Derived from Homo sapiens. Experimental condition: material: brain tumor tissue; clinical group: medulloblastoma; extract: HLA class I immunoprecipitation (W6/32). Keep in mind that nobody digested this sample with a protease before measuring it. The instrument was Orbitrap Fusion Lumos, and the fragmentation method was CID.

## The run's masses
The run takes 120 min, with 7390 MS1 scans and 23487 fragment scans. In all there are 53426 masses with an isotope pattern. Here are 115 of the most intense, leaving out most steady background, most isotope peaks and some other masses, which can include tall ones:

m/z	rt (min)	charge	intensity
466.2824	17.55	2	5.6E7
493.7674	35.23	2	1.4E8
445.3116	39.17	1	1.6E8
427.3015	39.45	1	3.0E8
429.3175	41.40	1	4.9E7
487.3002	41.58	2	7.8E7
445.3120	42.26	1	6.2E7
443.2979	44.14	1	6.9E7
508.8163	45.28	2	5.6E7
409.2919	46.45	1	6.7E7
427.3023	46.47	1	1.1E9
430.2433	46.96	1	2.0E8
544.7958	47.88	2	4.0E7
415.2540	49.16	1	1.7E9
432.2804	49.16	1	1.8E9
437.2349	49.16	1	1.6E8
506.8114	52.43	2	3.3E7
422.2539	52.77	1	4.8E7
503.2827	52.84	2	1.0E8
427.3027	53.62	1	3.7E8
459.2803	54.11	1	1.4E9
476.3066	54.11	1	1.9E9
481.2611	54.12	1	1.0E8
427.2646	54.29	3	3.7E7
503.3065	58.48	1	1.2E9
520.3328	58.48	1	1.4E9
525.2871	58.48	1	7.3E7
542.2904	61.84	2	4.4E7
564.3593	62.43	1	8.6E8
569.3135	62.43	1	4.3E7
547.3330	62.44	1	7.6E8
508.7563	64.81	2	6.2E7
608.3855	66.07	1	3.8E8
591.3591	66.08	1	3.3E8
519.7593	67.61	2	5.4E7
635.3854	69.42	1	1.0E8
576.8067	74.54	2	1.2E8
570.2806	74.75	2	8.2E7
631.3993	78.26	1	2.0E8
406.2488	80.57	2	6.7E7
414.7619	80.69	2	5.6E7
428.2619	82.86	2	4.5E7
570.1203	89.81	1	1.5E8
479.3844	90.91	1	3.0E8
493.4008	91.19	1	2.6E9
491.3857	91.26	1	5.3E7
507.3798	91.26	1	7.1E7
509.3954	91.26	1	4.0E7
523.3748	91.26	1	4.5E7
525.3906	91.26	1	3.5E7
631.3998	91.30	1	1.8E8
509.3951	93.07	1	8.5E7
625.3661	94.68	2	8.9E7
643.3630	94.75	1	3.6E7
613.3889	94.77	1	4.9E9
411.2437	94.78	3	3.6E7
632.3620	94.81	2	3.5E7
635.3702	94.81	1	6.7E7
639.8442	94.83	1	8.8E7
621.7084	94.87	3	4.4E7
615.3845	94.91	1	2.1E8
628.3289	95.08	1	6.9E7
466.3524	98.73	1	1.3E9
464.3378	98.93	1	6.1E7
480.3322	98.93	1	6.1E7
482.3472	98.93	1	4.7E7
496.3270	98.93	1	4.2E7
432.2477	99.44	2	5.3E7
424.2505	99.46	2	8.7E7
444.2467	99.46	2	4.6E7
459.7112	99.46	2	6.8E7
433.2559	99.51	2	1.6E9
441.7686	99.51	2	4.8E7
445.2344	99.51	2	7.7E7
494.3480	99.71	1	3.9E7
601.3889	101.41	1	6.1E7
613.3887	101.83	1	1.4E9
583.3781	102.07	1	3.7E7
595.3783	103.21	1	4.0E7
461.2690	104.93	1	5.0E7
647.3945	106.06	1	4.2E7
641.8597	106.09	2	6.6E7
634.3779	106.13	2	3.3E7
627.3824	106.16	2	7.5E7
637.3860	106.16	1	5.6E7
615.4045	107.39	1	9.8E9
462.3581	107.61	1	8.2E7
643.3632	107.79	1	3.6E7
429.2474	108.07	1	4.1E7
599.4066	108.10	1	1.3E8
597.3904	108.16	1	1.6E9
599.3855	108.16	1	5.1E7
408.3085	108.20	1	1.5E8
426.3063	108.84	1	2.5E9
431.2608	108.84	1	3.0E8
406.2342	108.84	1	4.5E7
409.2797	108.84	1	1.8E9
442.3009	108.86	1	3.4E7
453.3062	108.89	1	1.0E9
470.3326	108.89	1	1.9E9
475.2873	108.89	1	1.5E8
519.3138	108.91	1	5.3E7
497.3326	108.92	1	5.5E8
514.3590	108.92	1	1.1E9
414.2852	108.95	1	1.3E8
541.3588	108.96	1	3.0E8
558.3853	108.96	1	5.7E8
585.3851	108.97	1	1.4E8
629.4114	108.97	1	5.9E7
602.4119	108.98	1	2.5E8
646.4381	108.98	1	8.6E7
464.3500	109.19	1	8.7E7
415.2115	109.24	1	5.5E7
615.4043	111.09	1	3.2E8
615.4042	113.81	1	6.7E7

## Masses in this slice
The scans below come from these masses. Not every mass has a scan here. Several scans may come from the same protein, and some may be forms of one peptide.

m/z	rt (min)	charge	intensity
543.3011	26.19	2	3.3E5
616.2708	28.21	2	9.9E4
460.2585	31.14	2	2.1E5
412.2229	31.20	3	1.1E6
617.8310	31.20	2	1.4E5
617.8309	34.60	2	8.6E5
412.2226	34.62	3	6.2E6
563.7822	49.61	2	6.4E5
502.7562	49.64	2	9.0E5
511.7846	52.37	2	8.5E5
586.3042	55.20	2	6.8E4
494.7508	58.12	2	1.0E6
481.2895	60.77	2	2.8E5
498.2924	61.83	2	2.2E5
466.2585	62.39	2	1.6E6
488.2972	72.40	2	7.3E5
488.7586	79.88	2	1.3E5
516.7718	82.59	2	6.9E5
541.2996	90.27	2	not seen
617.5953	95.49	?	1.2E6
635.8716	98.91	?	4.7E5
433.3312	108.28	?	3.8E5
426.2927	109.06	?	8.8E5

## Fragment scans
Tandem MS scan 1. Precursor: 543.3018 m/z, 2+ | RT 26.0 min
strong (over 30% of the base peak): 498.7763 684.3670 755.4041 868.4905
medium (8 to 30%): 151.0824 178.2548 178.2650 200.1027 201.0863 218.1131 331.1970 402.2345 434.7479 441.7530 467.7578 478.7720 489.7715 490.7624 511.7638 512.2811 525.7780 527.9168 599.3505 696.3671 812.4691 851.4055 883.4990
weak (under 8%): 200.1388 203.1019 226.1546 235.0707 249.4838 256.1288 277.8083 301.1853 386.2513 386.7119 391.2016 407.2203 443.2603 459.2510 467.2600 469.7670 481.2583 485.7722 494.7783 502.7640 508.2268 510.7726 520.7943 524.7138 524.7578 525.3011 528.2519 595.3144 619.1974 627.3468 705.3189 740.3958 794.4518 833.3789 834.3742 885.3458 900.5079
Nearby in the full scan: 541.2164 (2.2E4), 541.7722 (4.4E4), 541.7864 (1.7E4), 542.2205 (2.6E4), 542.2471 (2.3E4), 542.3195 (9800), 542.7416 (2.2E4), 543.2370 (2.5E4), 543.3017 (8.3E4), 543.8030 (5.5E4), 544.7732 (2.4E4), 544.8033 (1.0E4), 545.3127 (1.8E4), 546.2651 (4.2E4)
Assignment: TTAKPQQIQA [99%]
Source protein: Methionine--tRNA ligase, cytoplasmic (MARS1, P56192)
Peak assignments: y_2-H2O at 200.1027 | int(AK) at 200.1388 | y_2-NH3 at 201.0863 | b_2 at 203.1019 | y_2 at 218.1131 | int(KP) at 226.1546 | b_3-H2O at 256.1288 | int(TAK) at 301.1853 | y_3 at 331.1970 | b_4 at 402.2345 | b_8++ at 434.7479 | y_4 at 459.2510 | int(PQQI) at 467.2600 | b_9-H2O++ at 489.7715 | b_9++ at 498.7763 | a_6 at 599.3505 | b_6 at 627.3468 | y_6 at 684.3670 | b_7 at 755.4041 | y_7 at 812.4691 | b_8 at 868.4905 | y_8 at 883.4990

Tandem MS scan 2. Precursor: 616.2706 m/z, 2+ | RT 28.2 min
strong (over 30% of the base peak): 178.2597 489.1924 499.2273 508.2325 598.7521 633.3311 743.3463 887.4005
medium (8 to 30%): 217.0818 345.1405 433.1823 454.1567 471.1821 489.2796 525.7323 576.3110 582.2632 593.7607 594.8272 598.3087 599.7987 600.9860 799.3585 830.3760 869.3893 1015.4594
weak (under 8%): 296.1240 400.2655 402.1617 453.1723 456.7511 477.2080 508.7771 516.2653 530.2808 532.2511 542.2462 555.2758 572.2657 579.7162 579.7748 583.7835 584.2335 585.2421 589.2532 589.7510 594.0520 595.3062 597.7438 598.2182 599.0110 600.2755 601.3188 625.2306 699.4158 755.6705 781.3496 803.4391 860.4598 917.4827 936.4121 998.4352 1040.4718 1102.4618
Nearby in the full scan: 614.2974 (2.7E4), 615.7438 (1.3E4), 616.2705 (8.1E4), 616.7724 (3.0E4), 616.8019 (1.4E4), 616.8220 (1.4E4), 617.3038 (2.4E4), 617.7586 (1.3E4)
Assignment: SEQGSPNVHNY [99%]
Source protein: Krueppel-like factor 12 (KLF12, Q9Y4X4)
Peak assignments: b_2 at 217.0818 | y_2 at 296.1240 | b_3 at 345.1405 | b_4 at 402.1617 | y_3 at 433.1823 | b_5-H2O at 471.1821 | b_5 at 489.1924 | y_9-H2O++ at 499.2273 | y_9++ at 508.2325 | b_10++ at 525.7323 | y_4 at 532.2511 | y_6 at 743.3463 | b_8-H2O at 781.3496 | b_8 at 799.3585 | y_7 at 830.3760 | y_8-H2O at 869.3893 | y_8 at 887.4005 | b_9 at 936.4121 | y_9-NH3 at 998.4352 | y_9 at 1015.4594

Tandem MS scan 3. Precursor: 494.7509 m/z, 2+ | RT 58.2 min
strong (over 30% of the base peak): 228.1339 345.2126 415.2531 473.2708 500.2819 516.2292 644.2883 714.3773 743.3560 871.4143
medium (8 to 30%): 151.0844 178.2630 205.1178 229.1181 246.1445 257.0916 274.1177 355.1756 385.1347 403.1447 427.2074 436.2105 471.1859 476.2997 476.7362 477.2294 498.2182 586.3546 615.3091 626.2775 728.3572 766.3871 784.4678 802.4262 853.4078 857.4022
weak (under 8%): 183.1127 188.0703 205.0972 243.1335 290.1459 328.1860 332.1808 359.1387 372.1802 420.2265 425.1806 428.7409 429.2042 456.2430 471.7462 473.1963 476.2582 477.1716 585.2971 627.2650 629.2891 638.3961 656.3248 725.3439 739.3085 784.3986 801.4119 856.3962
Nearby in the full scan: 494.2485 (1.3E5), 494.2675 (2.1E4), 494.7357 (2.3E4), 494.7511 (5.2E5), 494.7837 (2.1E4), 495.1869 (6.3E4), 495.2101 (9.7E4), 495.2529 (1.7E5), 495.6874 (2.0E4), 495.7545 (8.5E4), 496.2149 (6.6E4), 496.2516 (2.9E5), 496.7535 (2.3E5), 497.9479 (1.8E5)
Assignment: DASEIQVQV [99%]
Source protein: DNA ligase 1 (LIG1, P18858)
Peak assignments: y_2-H2O at 228.1339 | y_2-NH3 at 229.1181 | int(EI) at 243.1335 | y_2 at 246.1445 | y_3-NH3 at 328.1860 | y_3 at 345.2126 | b_4-H2O at 385.1347 | b_4 at 403.1447 | y_4-NH3 at 456.2430 | y_4 at 473.2708 | b_5-H2O at 498.2182 | b_5 at 516.2292 | y_5 at 586.3546 | b_6-H2O at 626.2775 | b_6-NH3 at 627.2650 | b_6 at 644.2883 | b_7-H2O at 725.3439 | b_7 at 743.3560 | y_7 at 802.4262 | b_8-H2O at 853.4078 | b_8 at 871.4143

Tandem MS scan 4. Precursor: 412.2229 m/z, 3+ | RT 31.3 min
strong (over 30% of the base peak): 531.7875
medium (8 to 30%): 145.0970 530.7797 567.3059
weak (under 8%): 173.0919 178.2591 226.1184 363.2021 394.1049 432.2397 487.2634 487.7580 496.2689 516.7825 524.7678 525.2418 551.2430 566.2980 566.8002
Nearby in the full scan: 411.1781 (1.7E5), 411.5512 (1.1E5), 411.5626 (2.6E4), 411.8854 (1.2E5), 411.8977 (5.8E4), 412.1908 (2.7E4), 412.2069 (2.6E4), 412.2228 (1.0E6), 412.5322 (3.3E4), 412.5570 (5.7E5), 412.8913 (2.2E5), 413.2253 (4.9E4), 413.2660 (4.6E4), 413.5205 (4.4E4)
Assignment: TAAQISKRKCE [90%]
Source protein: HLA class I histocompatibility antigen, alpha chain G (HLA-G, P17693)
Peak assignments: a_2 at 145.0970 | b_2 at 173.0919 | b_3-H2O at 226.1184 | y_7++ at 432.2397 | y_8-H2O++ at 487.2634 | y_8-NH3++ at 487.7580 | y_8++ at 496.2689 | y_9++ at 531.7875 | y_10++ at 567.3059

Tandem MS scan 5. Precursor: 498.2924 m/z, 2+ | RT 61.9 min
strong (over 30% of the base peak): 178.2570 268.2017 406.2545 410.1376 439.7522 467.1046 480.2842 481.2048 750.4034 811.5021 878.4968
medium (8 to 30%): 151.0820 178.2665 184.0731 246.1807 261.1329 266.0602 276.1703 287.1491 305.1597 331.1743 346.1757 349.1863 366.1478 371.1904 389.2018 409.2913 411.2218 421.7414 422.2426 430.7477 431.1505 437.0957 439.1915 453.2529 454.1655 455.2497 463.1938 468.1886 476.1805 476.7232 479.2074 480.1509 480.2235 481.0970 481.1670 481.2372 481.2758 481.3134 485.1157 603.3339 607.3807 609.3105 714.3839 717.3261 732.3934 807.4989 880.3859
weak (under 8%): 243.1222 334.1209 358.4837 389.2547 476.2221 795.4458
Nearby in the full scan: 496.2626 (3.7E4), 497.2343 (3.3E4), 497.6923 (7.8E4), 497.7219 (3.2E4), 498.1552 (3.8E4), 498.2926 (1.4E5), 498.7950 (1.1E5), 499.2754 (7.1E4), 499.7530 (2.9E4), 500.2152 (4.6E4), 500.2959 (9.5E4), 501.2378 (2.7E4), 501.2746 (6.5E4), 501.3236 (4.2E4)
Assignment: STTVTLFKV [98%]
Source protein: Immunoglobulin heavy constant mu (IGHM, P01871)
Peak assignments: y_2 at 246.1807 | b_4-H2O at 371.1904 | b_4 at 389.2018 | int(LFK) at 389.2547 | b_8-H2O++ at 430.7477 | b_8++ at 439.7522 | b_6 at 603.3339 | y_5 at 607.3807 | b_7-H2O at 732.3934 | b_7 at 750.4034 | y_7 at 807.4989 | b_8 at 878.4968

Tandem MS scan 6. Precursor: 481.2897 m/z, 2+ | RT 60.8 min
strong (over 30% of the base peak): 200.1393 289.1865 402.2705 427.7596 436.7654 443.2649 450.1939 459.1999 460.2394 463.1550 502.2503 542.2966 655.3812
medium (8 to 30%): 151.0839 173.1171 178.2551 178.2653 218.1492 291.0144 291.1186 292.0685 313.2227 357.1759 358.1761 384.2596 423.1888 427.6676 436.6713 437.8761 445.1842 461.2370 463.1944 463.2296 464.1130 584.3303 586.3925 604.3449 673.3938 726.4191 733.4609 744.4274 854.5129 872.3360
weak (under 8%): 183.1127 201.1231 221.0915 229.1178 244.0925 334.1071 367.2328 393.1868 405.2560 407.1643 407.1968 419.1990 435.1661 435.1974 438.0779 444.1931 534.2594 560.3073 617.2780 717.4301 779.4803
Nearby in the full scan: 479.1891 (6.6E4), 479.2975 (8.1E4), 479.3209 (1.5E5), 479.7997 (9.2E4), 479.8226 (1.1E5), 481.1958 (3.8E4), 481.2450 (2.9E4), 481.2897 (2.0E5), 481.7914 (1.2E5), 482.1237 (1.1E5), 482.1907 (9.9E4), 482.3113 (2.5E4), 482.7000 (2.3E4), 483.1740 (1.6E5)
Assignment: EVFLAIAKA [99%]
Source protein: TBC1 domain family member 7 (TBC1D7, Q9P0N9)
Peak assignments: y_2-H2O at 200.1393 | a_2 at 201.1231 | y_2 at 218.1492 | b_2 at 229.1178 | y_3 at 289.1865 | int(IAK) at 313.2227 | b_3-H2O at 358.1761 | y_7++ at 367.2328 | y_4-H2O at 384.2596 | y_4 at 402.2705 | b_8-H2O++ at 427.7596 | b_8++ at 436.7654 | b_5-H2O at 542.2966 | b_5 at 560.3073 | y_6 at 586.3925 | b_6-H2O at 655.3812 | b_6 at 673.3938 | b_7-H2O at 726.4191 | y_7 at 733.4609 | b_7 at 744.4274 | b_8-H2O at 854.5129

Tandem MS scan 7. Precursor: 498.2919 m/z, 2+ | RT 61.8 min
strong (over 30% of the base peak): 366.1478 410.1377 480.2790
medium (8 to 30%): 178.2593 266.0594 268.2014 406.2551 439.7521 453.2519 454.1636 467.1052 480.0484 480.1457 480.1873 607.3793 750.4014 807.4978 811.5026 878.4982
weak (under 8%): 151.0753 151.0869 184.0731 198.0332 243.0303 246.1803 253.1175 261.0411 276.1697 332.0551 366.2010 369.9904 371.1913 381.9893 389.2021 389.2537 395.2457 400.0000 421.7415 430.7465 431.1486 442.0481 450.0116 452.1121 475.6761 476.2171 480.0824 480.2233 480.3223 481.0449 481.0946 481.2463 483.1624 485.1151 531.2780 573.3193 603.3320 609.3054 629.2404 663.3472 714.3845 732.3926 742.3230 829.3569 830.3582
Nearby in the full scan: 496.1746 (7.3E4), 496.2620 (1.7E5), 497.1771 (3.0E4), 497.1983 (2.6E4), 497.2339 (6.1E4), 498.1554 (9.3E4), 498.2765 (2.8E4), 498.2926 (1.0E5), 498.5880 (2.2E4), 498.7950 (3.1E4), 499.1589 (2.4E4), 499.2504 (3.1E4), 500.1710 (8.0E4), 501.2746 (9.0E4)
Same precursor as scan 5 and at about the same time. The peaks in common include that scan's b_4, b_6, b_7, b_8, b_8++, y_2, y_5 and y_7.
Assignment: STTVTLFKV [99%]
Source protein: Immunoglobulin heavy constant mu (IGHM, P01871)
Peak assignments: y_2 at 246.1803 | b_4-H2O at 371.1913 | b_4 at 389.2021 | y_7-H2O++ at 395.2457 | b_8-H2O++ at 430.7465 | b_8++ at 439.7521 | b_6 at 603.3320 | y_5 at 607.3793 | b_7-H2O at 732.3926 | b_7 at 750.4014 | y_7 at 807.4978 | b_8 at 878.4982

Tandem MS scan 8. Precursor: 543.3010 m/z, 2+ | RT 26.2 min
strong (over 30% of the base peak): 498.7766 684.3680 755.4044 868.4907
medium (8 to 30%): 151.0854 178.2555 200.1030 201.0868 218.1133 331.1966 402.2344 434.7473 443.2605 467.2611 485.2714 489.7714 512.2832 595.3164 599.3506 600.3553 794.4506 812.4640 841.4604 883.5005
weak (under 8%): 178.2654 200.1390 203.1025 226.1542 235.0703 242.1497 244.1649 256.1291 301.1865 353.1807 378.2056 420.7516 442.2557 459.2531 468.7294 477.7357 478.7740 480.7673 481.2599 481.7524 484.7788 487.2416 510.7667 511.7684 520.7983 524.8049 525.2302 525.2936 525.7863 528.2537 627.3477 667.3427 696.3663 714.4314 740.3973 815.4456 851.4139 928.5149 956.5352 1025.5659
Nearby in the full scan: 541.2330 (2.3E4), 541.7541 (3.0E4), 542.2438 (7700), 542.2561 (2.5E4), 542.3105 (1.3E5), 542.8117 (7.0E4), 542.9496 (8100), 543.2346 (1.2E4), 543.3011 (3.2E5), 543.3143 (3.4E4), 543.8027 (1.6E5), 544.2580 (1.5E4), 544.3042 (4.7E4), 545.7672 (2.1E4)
The same precursor as scan 1 and at about the same time. The peaks in common include scan 1's b_8++, b_9++, y_2, y_3, y_4, y_6, y_7 and y_8.
Assignment: TTAKPQQIQA [99%]
Source protein: Methionine--tRNA ligase, cytoplasmic (MARS1, P56192)
Peak assignments: y_2-H2O at 200.1030 | int(AK) at 200.1390 | y_2-NH3 at 201.0868 | b_2 at 203.1025 | y_2 at 218.1133 | int(KP) at 226.1542 | int(QI) at 242.1497 | b_3-H2O at 256.1291 | int(TAK) at 301.1865 | y_3 at 331.1966 | b_7++ at 378.2056 | b_4 at 402.2344 | b_8++ at 434.7473 | y_8++ at 442.2557 | y_4 at 459.2531 | int(PQQI) at 467.2611 | b_9-H2O++ at 489.7714 | b_9++ at 498.7766 | int(PQQIQ) at 595.3164 | a_6 at 599.3506 | b_6 at 627.3477 | y_6-NH3 at 667.3427 | y_6 at 684.3680 | b_7 at 755.4044 | y_7 at 812.4640 | b_8 at 868.4907 | y_8 at 883.5005

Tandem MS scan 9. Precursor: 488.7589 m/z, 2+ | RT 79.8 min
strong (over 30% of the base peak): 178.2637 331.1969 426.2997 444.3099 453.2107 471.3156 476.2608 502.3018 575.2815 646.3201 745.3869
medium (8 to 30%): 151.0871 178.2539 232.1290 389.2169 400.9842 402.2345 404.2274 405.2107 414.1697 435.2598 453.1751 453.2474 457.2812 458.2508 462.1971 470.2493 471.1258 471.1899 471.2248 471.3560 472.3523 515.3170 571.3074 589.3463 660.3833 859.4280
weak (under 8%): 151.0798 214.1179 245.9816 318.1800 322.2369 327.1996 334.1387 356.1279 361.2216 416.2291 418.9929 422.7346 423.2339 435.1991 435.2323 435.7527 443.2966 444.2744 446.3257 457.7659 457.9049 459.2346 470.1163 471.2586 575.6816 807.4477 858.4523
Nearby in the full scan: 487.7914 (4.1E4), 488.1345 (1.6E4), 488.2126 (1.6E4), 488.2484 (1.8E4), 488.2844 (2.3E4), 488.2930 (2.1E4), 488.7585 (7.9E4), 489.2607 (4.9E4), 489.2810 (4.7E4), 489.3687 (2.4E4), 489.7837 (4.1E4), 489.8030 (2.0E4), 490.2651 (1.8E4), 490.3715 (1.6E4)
Assignment: DAFQLAVNV [99%]
Source protein: Ubiquitin carboxyl-terminal hydrolase 28 (USP28, Q96RU2)
Peak assignments: y_2-H2O at 214.1179 | y_2 at 232.1290 | y_3 at 331.1969 | b_3 at 334.1387 | y_4 at 402.2345 | b_4 at 462.1971 | y_5 at 515.3170 | b_5 at 575.2815 | b_6 at 646.3201 | b_7 at 745.3869 | b_8 at 859.4280
Further peaks fit a co-eluting peptide: GLFALPFGR, 2+, precursor 489.28. Ions: b_3 at 318.1800 | b_4 at 389.2169 | y_4 at 476.2608 | b_5 at 502.3018 | y_5 at 589.3463 | y_6 at 660.3833 | y_7 at 807.4477

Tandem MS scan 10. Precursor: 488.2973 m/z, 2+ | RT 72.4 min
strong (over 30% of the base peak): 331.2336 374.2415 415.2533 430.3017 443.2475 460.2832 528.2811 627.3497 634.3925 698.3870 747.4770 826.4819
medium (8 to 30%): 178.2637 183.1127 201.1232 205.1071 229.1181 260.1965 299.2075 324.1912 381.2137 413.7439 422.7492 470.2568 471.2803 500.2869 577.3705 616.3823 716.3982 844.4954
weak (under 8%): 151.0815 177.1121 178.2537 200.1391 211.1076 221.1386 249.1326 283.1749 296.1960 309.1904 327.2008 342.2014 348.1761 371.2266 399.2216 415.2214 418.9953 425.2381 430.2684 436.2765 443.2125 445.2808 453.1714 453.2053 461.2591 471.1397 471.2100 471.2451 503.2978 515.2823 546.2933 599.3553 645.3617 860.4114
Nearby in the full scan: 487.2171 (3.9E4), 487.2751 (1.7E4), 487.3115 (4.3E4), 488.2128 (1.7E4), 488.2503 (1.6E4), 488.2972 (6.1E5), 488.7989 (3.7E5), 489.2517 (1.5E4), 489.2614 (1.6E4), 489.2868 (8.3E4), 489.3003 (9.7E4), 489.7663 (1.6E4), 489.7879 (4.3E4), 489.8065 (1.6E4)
Assignment: EVLGFVAKL [99%]
Source protein: Melanoma-associated antigen F1 (MAGEF1, Q9HAY2)
Peak assignments: int(AK) at 200.1391 | a_2 at 201.1232 | b_2-H2O at 211.1076 | b_2 at 229.1181 | y_2 at 260.1965 | int(VAK) at 299.2075 | b_3-H2O at 324.1912 | y_3 at 331.2336 | b_3 at 342.2014 | a_4 at 371.2266 | y_7++ at 374.2415 | b_4-H2O at 381.2137 | b_4 at 399.2216 | b_8-H2O++ at 413.7439 | b_8++ at 422.7492 | y_4 at 430.3017 | b_5-H2O at 528.2811 | b_5 at 546.2933 | y_5 at 577.3705 | b_6-H2O at 627.3497 | y_6 at 634.3925 | b_6 at 645.3617 | b_7-H2O at 698.3870 | b_7 at 716.3982 | y_7 at 747.4770 | b_8-H2O at 826.4819 | b_8 at 844.4954

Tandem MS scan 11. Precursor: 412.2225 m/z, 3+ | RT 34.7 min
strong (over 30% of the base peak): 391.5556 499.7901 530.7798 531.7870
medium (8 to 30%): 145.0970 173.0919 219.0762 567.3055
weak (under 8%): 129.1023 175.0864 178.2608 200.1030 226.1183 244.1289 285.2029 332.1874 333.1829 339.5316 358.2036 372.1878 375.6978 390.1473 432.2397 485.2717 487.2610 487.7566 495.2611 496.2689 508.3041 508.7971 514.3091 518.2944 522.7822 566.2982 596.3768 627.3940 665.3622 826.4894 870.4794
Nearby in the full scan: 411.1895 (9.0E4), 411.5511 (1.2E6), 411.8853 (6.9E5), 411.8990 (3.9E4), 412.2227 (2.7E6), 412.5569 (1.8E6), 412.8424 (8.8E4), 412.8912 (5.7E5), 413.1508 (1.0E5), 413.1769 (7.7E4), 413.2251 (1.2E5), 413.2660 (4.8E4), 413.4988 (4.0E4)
Same precursor as scan 4, but 3 min later. Shared peaks include scan 4's b_2, y_7++, y_8++, y_9++ and y_10++.
Assignment: TAAQISKRKCE [99%]
Source protein: HLA class I histocompatibility antigen, alpha chain G (HLA-G, P17693)
Peak assignments: a_2 at 145.0970 | b_2 at 173.0919 | int(AQ) at 200.1030 | b_3-H2O at 226.1183 | b_3 at 244.1289 | int(KR) at 285.2029 | y_5++ at 332.1874 | b_4 at 372.1878 | y_6++ at 375.6978 | y_7++ at 432.2397 | b_5 at 485.2717 | y_8-H2O++ at 487.2610 | y_8-NH3++ at 487.7566 | y_8++ at 496.2689 | y_9-H2O++ at 522.7822 | y_9++ at 531.7870 | y_10++ at 567.3055

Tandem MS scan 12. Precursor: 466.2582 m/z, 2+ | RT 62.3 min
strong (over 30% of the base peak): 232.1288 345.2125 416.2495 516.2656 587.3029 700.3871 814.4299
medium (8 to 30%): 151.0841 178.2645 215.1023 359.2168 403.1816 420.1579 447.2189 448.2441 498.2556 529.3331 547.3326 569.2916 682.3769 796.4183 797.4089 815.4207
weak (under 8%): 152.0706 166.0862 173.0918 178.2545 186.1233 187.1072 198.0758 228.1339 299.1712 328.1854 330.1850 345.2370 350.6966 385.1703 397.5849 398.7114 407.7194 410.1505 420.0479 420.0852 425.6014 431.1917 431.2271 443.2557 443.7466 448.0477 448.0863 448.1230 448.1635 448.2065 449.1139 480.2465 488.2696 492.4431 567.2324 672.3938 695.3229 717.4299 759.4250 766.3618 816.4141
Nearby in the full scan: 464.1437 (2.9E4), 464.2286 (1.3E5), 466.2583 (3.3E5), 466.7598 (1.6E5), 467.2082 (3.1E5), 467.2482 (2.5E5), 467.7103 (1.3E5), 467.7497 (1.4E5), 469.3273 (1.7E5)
Assignment: TATEIAINV [99%]
Source protein: Diacylglycerol kinase eta (DGKH, Q86XP1)
Peak assignments: b_2 at 173.0918 | y_2-NH3 at 215.1023 | int(IN) at 228.1339 | y_2 at 232.1288 | int(AIN) at 299.1712 | y_3-NH3 at 328.1854 | y_3 at 345.2125 | b_4-H2O at 385.1703 | b_4 at 403.1816 | y_4 at 416.2495 | a_5 at 488.2696 | b_5-H2O at 498.2556 | b_5 at 516.2656 | y_5 at 529.3331 | b_6-H2O at 569.2916 | b_6 at 587.3029 | a_7 at 672.3938 | b_7-H2O at 682.3769 | b_7 at 700.3871 | y_7 at 759.4250 | b_8-H2O at 796.4183 | b_8-NH3 at 797.4089 | b_8 at 814.4299

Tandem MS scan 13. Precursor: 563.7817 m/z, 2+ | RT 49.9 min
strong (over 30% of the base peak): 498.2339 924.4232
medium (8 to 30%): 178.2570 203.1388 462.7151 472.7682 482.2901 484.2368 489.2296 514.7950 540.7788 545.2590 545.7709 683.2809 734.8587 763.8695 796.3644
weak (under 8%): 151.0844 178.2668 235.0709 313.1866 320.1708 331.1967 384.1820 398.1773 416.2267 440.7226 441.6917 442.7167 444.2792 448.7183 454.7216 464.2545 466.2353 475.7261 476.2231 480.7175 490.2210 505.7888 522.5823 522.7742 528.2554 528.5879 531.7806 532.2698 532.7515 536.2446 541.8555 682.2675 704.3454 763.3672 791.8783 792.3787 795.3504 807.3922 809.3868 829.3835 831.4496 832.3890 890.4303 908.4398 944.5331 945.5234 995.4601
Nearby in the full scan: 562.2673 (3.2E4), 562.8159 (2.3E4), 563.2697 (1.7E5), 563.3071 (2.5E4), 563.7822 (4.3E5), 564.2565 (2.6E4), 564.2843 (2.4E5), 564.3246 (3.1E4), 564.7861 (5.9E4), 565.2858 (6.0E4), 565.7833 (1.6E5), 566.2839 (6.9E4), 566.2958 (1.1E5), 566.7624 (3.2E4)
Assignment: YRTDM(ox)IQAL [99%]
Source protein: Pre-mRNA-processing-splicing factor 8 (PRPF8, Q6P2Q9)
Peak assignments: y_2 at 203.1388 | y_3-H2O at 313.1866 | b_2 at 320.1708 | y_3 at 331.1967 | y_4 at 444.2792 | b_7++ at 462.7151 | b_8-H2O++ at 489.2296 | b_8++ at 498.2339 | prec-CH4SO++ at 531.7806 | b_4 at 536.2446 | b_5 at 683.2809 | b_6 at 796.3644 | y_7 at 807.3922 | b_7 at 924.4232 | b_8 at 995.4601

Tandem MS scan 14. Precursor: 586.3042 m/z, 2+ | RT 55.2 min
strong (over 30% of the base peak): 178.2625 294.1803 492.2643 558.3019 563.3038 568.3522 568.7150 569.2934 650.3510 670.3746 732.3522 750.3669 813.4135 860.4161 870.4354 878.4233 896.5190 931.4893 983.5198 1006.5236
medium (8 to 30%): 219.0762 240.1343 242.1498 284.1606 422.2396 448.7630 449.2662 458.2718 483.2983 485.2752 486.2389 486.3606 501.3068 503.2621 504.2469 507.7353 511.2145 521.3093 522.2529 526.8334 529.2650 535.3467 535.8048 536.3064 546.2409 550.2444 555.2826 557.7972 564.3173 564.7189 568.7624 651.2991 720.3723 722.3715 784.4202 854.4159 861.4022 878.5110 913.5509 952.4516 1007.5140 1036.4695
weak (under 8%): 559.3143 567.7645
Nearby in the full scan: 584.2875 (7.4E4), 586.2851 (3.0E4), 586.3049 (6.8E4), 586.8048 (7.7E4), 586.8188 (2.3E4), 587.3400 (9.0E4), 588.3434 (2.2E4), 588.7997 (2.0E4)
Assignment: TSLGYEVQKF [99%]
Source protein: CASP8 and FADD-like apoptosis regulator (CFLAR, O15519)
Peak assignments: b_3-H2O at 284.1606 | y_2 at 294.1803 | y_3 at 422.2396 | int(EVQK) at 485.2752 | y_8++ at 492.2643 | b_5-H2O at 504.2469 | y_4 at 521.3093 | b_5 at 522.2529 | y_5 at 650.3510 | b_6 at 651.2991 | a_7 at 722.3715 | b_7-H2O at 732.3522 | b_7 at 750.3669 | y_6 at 813.4135 | b_8-H2O at 860.4161 | b_8-NH3 at 861.4022 | y_7 at 870.4354 | b_8 at 878.4233 | y_8 at 983.5198 | b_9 at 1006.5236
Further peaks fit a co-eluting peptide: IQFNPPLSEK, 2+, precursor 586.82. Ions: b_2 at 242.1498 | b_4 at 503.2621 | y_6 at 670.3746 | y_7 at 784.4202 | y_8 at 931.4893

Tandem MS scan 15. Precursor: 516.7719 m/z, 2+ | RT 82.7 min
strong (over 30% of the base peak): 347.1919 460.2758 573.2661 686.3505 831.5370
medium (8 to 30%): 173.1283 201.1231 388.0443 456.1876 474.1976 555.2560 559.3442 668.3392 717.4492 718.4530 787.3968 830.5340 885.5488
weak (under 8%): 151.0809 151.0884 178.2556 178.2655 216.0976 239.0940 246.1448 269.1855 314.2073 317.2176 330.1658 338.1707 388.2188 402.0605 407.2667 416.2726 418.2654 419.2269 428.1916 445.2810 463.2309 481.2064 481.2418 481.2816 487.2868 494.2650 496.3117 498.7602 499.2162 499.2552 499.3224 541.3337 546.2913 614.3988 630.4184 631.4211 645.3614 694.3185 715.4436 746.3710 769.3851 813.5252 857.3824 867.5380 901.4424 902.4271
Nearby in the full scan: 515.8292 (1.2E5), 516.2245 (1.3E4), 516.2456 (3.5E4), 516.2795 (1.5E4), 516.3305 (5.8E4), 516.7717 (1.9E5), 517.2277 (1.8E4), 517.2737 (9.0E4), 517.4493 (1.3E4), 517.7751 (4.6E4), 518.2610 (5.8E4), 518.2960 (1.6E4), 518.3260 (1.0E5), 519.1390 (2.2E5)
Assignment: ESAWVLTNI [99%]
Source protein: Importin subunit alpha-5 (KPNA1, P52294)
Peak assignments: int(TN) at 216.0976 | y_2 at 246.1448 | int(VLT) at 314.2073 | y_3-NH3 at 330.1658 | y_3 at 347.1919 | b_4-H2O at 456.1876 | y_4 at 460.2758 | b_4 at 474.1976 | y_5-H2O at 541.3337 | b_5-H2O at 555.2560 | y_5 at 559.3442 | b_5 at 573.2661 | b_6-H2O at 668.3392 | b_6 at 686.3505 | b_7-H2O at 769.3851 | b_7 at 787.3968 | b_8 at 901.4424

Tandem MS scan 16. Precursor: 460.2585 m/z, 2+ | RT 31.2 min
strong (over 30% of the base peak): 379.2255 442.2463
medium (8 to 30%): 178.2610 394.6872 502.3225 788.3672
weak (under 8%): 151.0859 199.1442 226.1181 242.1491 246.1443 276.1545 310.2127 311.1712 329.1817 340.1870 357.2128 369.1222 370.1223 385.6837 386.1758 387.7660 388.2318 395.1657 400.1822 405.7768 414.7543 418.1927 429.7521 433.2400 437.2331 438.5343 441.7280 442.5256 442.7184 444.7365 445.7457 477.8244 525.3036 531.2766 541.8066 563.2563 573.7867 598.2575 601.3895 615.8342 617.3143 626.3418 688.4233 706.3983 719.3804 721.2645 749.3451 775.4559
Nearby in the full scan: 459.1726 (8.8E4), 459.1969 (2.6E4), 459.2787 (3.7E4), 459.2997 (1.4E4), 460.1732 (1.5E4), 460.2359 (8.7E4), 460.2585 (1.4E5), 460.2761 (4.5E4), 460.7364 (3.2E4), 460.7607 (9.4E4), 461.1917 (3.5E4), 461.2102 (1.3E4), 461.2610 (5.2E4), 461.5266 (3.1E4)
Assignment: GSSSVILEK [99%]
Source protein: Sterile alpha motif domain-containing protein 9-like (SAMD9L, Q8IVG5)
Peak assignments: y_2 at 276.1545 | y_7-H2O++ at 379.2255 | y_7++ at 388.2318 | b_5-H2O at 400.1822 | b_5 at 418.1927 | y_4 at 502.3225 | b_6 at 531.2766 | y_5 at 601.3895 | y_6 at 688.4233 | y_7 at 775.4559

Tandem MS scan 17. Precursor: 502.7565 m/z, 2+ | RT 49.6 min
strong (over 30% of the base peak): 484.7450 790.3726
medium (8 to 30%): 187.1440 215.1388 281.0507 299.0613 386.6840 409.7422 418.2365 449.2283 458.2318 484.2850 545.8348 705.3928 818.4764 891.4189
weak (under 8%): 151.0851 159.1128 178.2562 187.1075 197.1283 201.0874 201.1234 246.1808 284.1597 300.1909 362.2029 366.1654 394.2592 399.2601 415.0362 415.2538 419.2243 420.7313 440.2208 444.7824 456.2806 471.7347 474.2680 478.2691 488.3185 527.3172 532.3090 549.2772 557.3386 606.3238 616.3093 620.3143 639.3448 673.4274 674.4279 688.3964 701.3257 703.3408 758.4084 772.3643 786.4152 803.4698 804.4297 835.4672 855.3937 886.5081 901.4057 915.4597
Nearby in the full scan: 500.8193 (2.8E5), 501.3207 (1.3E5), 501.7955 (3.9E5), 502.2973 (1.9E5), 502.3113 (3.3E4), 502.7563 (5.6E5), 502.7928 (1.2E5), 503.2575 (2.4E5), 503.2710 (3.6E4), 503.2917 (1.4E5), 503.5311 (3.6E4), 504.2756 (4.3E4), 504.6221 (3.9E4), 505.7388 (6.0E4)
Assignment: ITSSIHFEA [99%]
Source protein: Septin-9 (SEPTIN9, Q9UHD8)
Peak assignments: a_2 at 187.1440 | b_2-H2O at 197.1283 | y_2-H2O at 201.0874 | int(SI) at 201.1234 | b_2 at 215.1388 | b_3-H2O at 284.1597 | y_3 at 366.1654 | y_7-H2O++ at 386.6840 | b_8-H2O++ at 449.2283 | b_8++ at 458.2318 | y_5 at 616.3093 | b_6 at 639.3448 | y_6 at 703.3408 | y_7-H2O at 772.3643 | b_7 at 786.4152 | y_7 at 790.3726 | y_8 at 891.4189 | b_8 at 915.4597
Further peaks fit a co-eluting peptide: AVFGVIGSQK, 2+, precursor 503.29. Ions: y_3 at 362.2029 | y_4 at 419.2243 | b_5 at 474.2680 | y_5 at 532.3090 | y_7 at 688.3964 | y_8 at 835.4672

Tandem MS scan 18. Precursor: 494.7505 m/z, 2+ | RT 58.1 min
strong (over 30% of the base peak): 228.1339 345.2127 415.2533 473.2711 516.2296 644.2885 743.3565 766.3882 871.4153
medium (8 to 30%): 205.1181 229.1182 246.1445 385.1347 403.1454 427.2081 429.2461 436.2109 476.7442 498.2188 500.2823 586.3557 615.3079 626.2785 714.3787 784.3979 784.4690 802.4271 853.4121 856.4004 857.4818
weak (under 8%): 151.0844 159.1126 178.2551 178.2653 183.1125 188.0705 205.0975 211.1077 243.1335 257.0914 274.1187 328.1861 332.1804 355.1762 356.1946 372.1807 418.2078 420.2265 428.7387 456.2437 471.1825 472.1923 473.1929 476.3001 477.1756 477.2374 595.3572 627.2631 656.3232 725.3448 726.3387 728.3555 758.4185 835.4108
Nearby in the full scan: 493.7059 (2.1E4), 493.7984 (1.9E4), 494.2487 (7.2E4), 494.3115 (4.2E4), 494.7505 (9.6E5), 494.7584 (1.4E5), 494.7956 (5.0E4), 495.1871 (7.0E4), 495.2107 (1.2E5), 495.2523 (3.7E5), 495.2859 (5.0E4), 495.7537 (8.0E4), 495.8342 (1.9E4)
Same precursor as scan 3 and at about the same time. The peaks in common include that scan's b_6, b_7, b_8, y_2, y_3, y_4, y_5 and y_7.
Assignment: DASEIQVQV [99%]
Source protein: DNA ligase 1 (LIG1, P18858)
Peak assignments: y_2-H2O at 228.1339 | y_2-NH3 at 229.1182 | int(EI) at 243.1335 | y_2 at 246.1445 | y_3-NH3 at 328.1861 | y_3 at 345.2127 | int(QVQ) at 356.1946 | b_4-H2O at 385.1347 | b_4 at 403.1454 | y_4-NH3 at 456.2437 | y_4 at 473.2711 | b_5-H2O at 498.2188 | b_5 at 516.2296 | y_5 at 586.3557 | b_6-H2O at 626.2785 | b_6-NH3 at 627.2631 | b_6 at 644.2885 | b_7-H2O at 725.3448 | b_7 at 743.3565 | y_7 at 802.4271 | b_8-H2O at 853.4121 | b_8 at 871.4153

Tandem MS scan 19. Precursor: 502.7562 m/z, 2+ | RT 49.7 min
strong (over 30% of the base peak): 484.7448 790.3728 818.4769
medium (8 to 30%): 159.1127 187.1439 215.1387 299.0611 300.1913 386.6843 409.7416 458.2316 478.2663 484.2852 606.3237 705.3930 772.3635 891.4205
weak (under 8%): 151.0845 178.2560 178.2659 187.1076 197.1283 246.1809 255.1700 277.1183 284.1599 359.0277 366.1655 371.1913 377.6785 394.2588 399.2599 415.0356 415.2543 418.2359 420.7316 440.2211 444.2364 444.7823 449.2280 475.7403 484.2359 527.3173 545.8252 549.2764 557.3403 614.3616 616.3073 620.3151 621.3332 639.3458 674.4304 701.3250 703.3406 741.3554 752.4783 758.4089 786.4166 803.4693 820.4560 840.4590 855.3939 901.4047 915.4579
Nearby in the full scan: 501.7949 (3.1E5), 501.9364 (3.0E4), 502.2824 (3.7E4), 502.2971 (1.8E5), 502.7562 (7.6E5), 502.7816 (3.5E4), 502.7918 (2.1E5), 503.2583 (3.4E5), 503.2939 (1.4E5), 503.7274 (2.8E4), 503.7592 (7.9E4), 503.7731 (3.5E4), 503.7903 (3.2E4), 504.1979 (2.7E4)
The same precursor as scan 17 and at about the same time. Recurring here: scan 17's b_7, b_8, b_8++, y_3, y_5, y_6, y_7 and y_8.
Assignment: ITSSIHFEA [99%]
Source protein: Septin-9 (SEPTIN9, Q9UHD8)
Peak assignments: a_2 at 187.1439 | b_2-H2O at 197.1283 | b_2 at 215.1387 | int(FE) at 277.1183 | b_3-H2O at 284.1599 | y_3 at 366.1655 | b_4-H2O at 371.1913 | y_7-H2O++ at 386.6843 | b_8-H2O++ at 449.2280 | b_8++ at 458.2316 | y_5 at 616.3073 | b_6-H2O at 621.3332 | b_6 at 639.3458 | y_6 at 703.3406 | y_7-H2O at 772.3635 | b_7 at 786.4166 | y_7 at 790.3728 | y_8 at 891.4205 | b_8 at 915.4579

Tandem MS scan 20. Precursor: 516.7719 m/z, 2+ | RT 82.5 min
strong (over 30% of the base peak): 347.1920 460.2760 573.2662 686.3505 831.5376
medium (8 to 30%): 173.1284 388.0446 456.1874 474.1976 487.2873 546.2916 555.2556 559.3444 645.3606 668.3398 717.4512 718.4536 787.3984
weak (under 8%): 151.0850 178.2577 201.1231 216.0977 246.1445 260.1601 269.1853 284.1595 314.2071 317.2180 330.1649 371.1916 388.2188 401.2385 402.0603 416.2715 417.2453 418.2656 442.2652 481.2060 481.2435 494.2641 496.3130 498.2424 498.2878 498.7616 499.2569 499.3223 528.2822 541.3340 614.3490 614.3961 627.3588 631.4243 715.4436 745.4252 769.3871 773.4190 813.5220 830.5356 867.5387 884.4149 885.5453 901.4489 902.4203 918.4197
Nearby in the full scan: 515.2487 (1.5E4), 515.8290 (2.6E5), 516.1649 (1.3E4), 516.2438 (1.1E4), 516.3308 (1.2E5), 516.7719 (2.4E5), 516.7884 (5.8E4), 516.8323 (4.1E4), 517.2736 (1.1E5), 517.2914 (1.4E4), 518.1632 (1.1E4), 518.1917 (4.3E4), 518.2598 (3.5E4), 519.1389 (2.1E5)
Same precursor as scan 15 and at about the same time. Shared peaks include scan 15's b_5, b_6, b_7, b_8, y_2, y_3, y_4 and y_5.
Assignment: ESAWVLTNI [99%]
Source protein: Importin subunit alpha-5 (KPNA1, P52294)
Peak assignments: int(TN) at 216.0977 | y_2 at 246.1445 | int(VLT) at 314.2071 | y_3-NH3 at 330.1649 | y_3 at 347.1920 | y_4-H2O at 442.2652 | b_4-H2O at 456.1874 | y_4 at 460.2760 | b_4 at 474.1976 | y_5-H2O at 541.3340 | b_5-H2O at 555.2556 | y_5 at 559.3444 | b_5 at 573.2662 | b_6-H2O at 668.3398 | b_6 at 686.3505 | y_6 at 745.4252 | b_7-H2O at 769.3871 | b_7 at 787.3984 | b_8-NH3 at 884.4149 | b_8 at 901.4489

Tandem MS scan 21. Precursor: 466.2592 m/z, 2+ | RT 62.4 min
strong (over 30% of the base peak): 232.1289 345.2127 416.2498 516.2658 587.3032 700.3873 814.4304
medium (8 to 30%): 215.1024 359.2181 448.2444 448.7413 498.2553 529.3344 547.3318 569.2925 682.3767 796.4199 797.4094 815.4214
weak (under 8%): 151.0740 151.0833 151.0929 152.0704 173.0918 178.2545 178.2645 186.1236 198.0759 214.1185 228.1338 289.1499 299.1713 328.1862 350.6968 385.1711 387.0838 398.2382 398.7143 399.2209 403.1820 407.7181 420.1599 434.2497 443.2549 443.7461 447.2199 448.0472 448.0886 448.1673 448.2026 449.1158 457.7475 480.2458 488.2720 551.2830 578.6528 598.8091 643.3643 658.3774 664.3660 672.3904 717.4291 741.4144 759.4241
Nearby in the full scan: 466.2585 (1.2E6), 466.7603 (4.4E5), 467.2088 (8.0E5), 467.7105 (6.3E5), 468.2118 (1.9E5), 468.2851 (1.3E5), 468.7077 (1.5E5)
The same precursor as scan 12 and at about the same time. Recurring here: that scan's b_6, b_7, b_8, y_2, y_3, y_4, y_5 and y_7.
Assignment: TATEIAINV [99%]
Source protein: Diacylglycerol kinase eta (DGKH, Q86XP1)
Peak assignments: b_2 at 173.0918 | y_2-H2O at 214.1185 | y_2-NH3 at 215.1024 | int(IN) at 228.1338 | y_2 at 232.1289 | int(AIN) at 299.1713 | y_3-NH3 at 328.1862 | y_3 at 345.2127 | b_4-H2O at 385.1711 | y_4-H2O at 398.2382 | y_4-NH3 at 399.2209 | b_4 at 403.1820 | y_4 at 416.2498 | prec-NH3++ at 457.7475 | a_5 at 488.2720 | b_5-H2O at 498.2553 | b_5 at 516.2658 | y_5 at 529.3344 | b_6-H2O at 569.2925 | b_6 at 587.3032 | y_6 at 658.3774 | a_7 at 672.3904 | b_7-H2O at 682.3767 | b_7 at 700.3873 | y_7-H2O at 741.4144 | y_7 at 759.4241 | b_8-H2O at 796.4199 | b_8-NH3 at 797.4094 | b_8 at 814.4304

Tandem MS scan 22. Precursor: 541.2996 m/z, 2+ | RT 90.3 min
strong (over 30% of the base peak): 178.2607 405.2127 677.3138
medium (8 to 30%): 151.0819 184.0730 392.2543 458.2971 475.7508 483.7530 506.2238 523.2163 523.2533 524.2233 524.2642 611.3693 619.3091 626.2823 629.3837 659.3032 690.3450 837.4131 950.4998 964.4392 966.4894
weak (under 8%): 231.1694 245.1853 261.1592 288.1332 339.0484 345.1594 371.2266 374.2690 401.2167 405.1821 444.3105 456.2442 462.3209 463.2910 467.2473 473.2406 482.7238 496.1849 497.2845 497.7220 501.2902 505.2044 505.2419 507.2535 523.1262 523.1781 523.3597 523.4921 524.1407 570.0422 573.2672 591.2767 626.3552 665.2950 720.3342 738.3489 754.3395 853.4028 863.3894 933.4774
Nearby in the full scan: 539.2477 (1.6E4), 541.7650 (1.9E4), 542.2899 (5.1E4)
Assignment: IVNEYAFLL [99%]
Source protein: Sterile alpha motif domain-containing protein 9-like (SAMD9L, Q8IVG5)
Peak assignments: y_2 at 245.1853 | y_3 at 392.2543 | b_4 at 456.2442 | y_4 at 463.2910 | b_5 at 619.3091 | y_5 at 626.3552 | b_6 at 690.3450 | b_7 at 837.4131 | b_8-NH3 at 933.4774 | b_8 at 950.4998
Further peaks fit a co-eluting peptide: ETIFGEWTV, 2+, precursor 541.26. Ions: y_3 at 405.2127 | y_5 at 591.2767 | b_6 at 677.3138 | y_6 at 738.3489 | b_7 at 863.3894 | b_8 at 964.4392

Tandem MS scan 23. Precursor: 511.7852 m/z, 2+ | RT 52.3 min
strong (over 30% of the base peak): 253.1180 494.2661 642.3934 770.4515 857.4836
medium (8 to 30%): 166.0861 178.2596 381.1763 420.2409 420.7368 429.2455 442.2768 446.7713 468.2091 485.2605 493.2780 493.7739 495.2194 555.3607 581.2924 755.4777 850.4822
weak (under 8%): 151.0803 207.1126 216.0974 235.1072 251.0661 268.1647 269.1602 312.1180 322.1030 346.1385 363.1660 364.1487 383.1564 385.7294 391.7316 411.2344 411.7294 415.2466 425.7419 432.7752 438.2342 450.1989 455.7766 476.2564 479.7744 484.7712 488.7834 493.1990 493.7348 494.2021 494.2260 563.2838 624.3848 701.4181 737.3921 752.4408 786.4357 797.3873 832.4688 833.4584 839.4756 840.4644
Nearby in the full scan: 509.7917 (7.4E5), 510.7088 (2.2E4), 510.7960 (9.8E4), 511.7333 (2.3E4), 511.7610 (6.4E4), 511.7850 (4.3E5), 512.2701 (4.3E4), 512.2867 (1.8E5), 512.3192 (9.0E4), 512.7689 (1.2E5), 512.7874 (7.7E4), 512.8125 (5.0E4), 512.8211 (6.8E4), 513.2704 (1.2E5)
Assignment: ATLRISQSF [99%]
Source protein: Adhesion G protein-coupled receptor L4 (ADGRL4, Q9HBW9)
Peak assignments: y_1 at 166.0861 | int(SQ) at 216.0974 | y_2-H2O at 235.1072 | y_2 at 253.1180 | b_3-H2O at 268.1647 | y_3-H2O at 363.1660 | y_3-NH3 at 364.1487 | y_3 at 381.1763 | b_7++ at 385.7294 | b_8-H2O++ at 420.2409 | b_8-NH3++ at 420.7368 | y_7++ at 425.7419 | b_8++ at 429.2455 | b_4 at 442.2768 | y_4-H2O at 450.1989 | y_4 at 468.2091 | b_5 at 555.3607 | y_5-H2O at 563.2838 | y_5 at 581.2924 | b_6-H2O at 624.3848 | b_6 at 642.3934 | y_6 at 737.3921 | b_7-H2O at 752.4408 | b_7 at 770.4515 | y_7-H2O at 832.4688 | y_7-NH3 at 833.4584 | b_8-H2O at 839.4756 | b_8-NH3 at 840.4644 | y_7 at 850.4822 | b_8 at 857.4836

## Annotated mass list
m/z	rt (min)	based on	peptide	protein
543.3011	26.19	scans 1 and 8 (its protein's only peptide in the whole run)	TTAKPQQIQA	MARS1 (rests on one peptide)
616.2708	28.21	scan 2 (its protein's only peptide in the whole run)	SEQGSPNVHNY	KLF12 (rests on one peptide)
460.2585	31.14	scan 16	GSSSVILEK	SAMD9L
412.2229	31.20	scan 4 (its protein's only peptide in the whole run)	TAAQISKRKCE	HLA-G (rests on one peptide)
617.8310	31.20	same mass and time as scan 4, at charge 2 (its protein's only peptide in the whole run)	TAAQISKRKCE	HLA-G (rests on one peptide)
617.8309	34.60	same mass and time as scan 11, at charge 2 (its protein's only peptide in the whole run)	TAAQISKRKCE	HLA-G (rests on one peptide)
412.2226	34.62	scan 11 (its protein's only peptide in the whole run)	TAAQISKRKCE	HLA-G (rests on one peptide)
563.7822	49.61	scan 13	YRTDM(ox)IQAL	PRPF8
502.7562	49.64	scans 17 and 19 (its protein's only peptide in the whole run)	ITSSIHFEA	SEPTIN9 (rests on one peptide)
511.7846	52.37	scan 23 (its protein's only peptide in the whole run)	ATLRISQSF	ADGRL4 (rests on one peptide)
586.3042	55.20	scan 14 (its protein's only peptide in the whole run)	TSLGYEVQKF	CFLAR (rests on one peptide)
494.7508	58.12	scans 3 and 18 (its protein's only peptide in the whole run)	DASEIQVQV	LIG1 (rests on one peptide)
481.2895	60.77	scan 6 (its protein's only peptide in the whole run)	EVFLAIAKA	TBC1D7 (rests on one peptide)
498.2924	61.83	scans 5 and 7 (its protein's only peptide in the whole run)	STTVTLFKV	IGHM (rests on one peptide)
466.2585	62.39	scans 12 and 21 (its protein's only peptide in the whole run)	TATEIAINV	DGKH (rests on one peptide)
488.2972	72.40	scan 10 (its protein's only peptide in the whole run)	EVLGFVAKL	MAGEF1 (rests on one peptide)
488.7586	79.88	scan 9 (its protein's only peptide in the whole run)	DAFQLAVNV	USP28 (rests on one peptide)
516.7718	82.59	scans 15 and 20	ESAWVLTNI	KPNA1
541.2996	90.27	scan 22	IVNEYAFLL	SAMD9L
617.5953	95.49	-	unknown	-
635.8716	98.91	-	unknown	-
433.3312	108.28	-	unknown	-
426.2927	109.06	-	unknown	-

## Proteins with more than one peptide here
- Scans 16 and 22: 2 peptides of Sterile alpha motif domain-containing protein 9-like (SAMD9L, Q8IVG5). These scans cover residues 639-647 and 1360-1368 of its 1584 residues.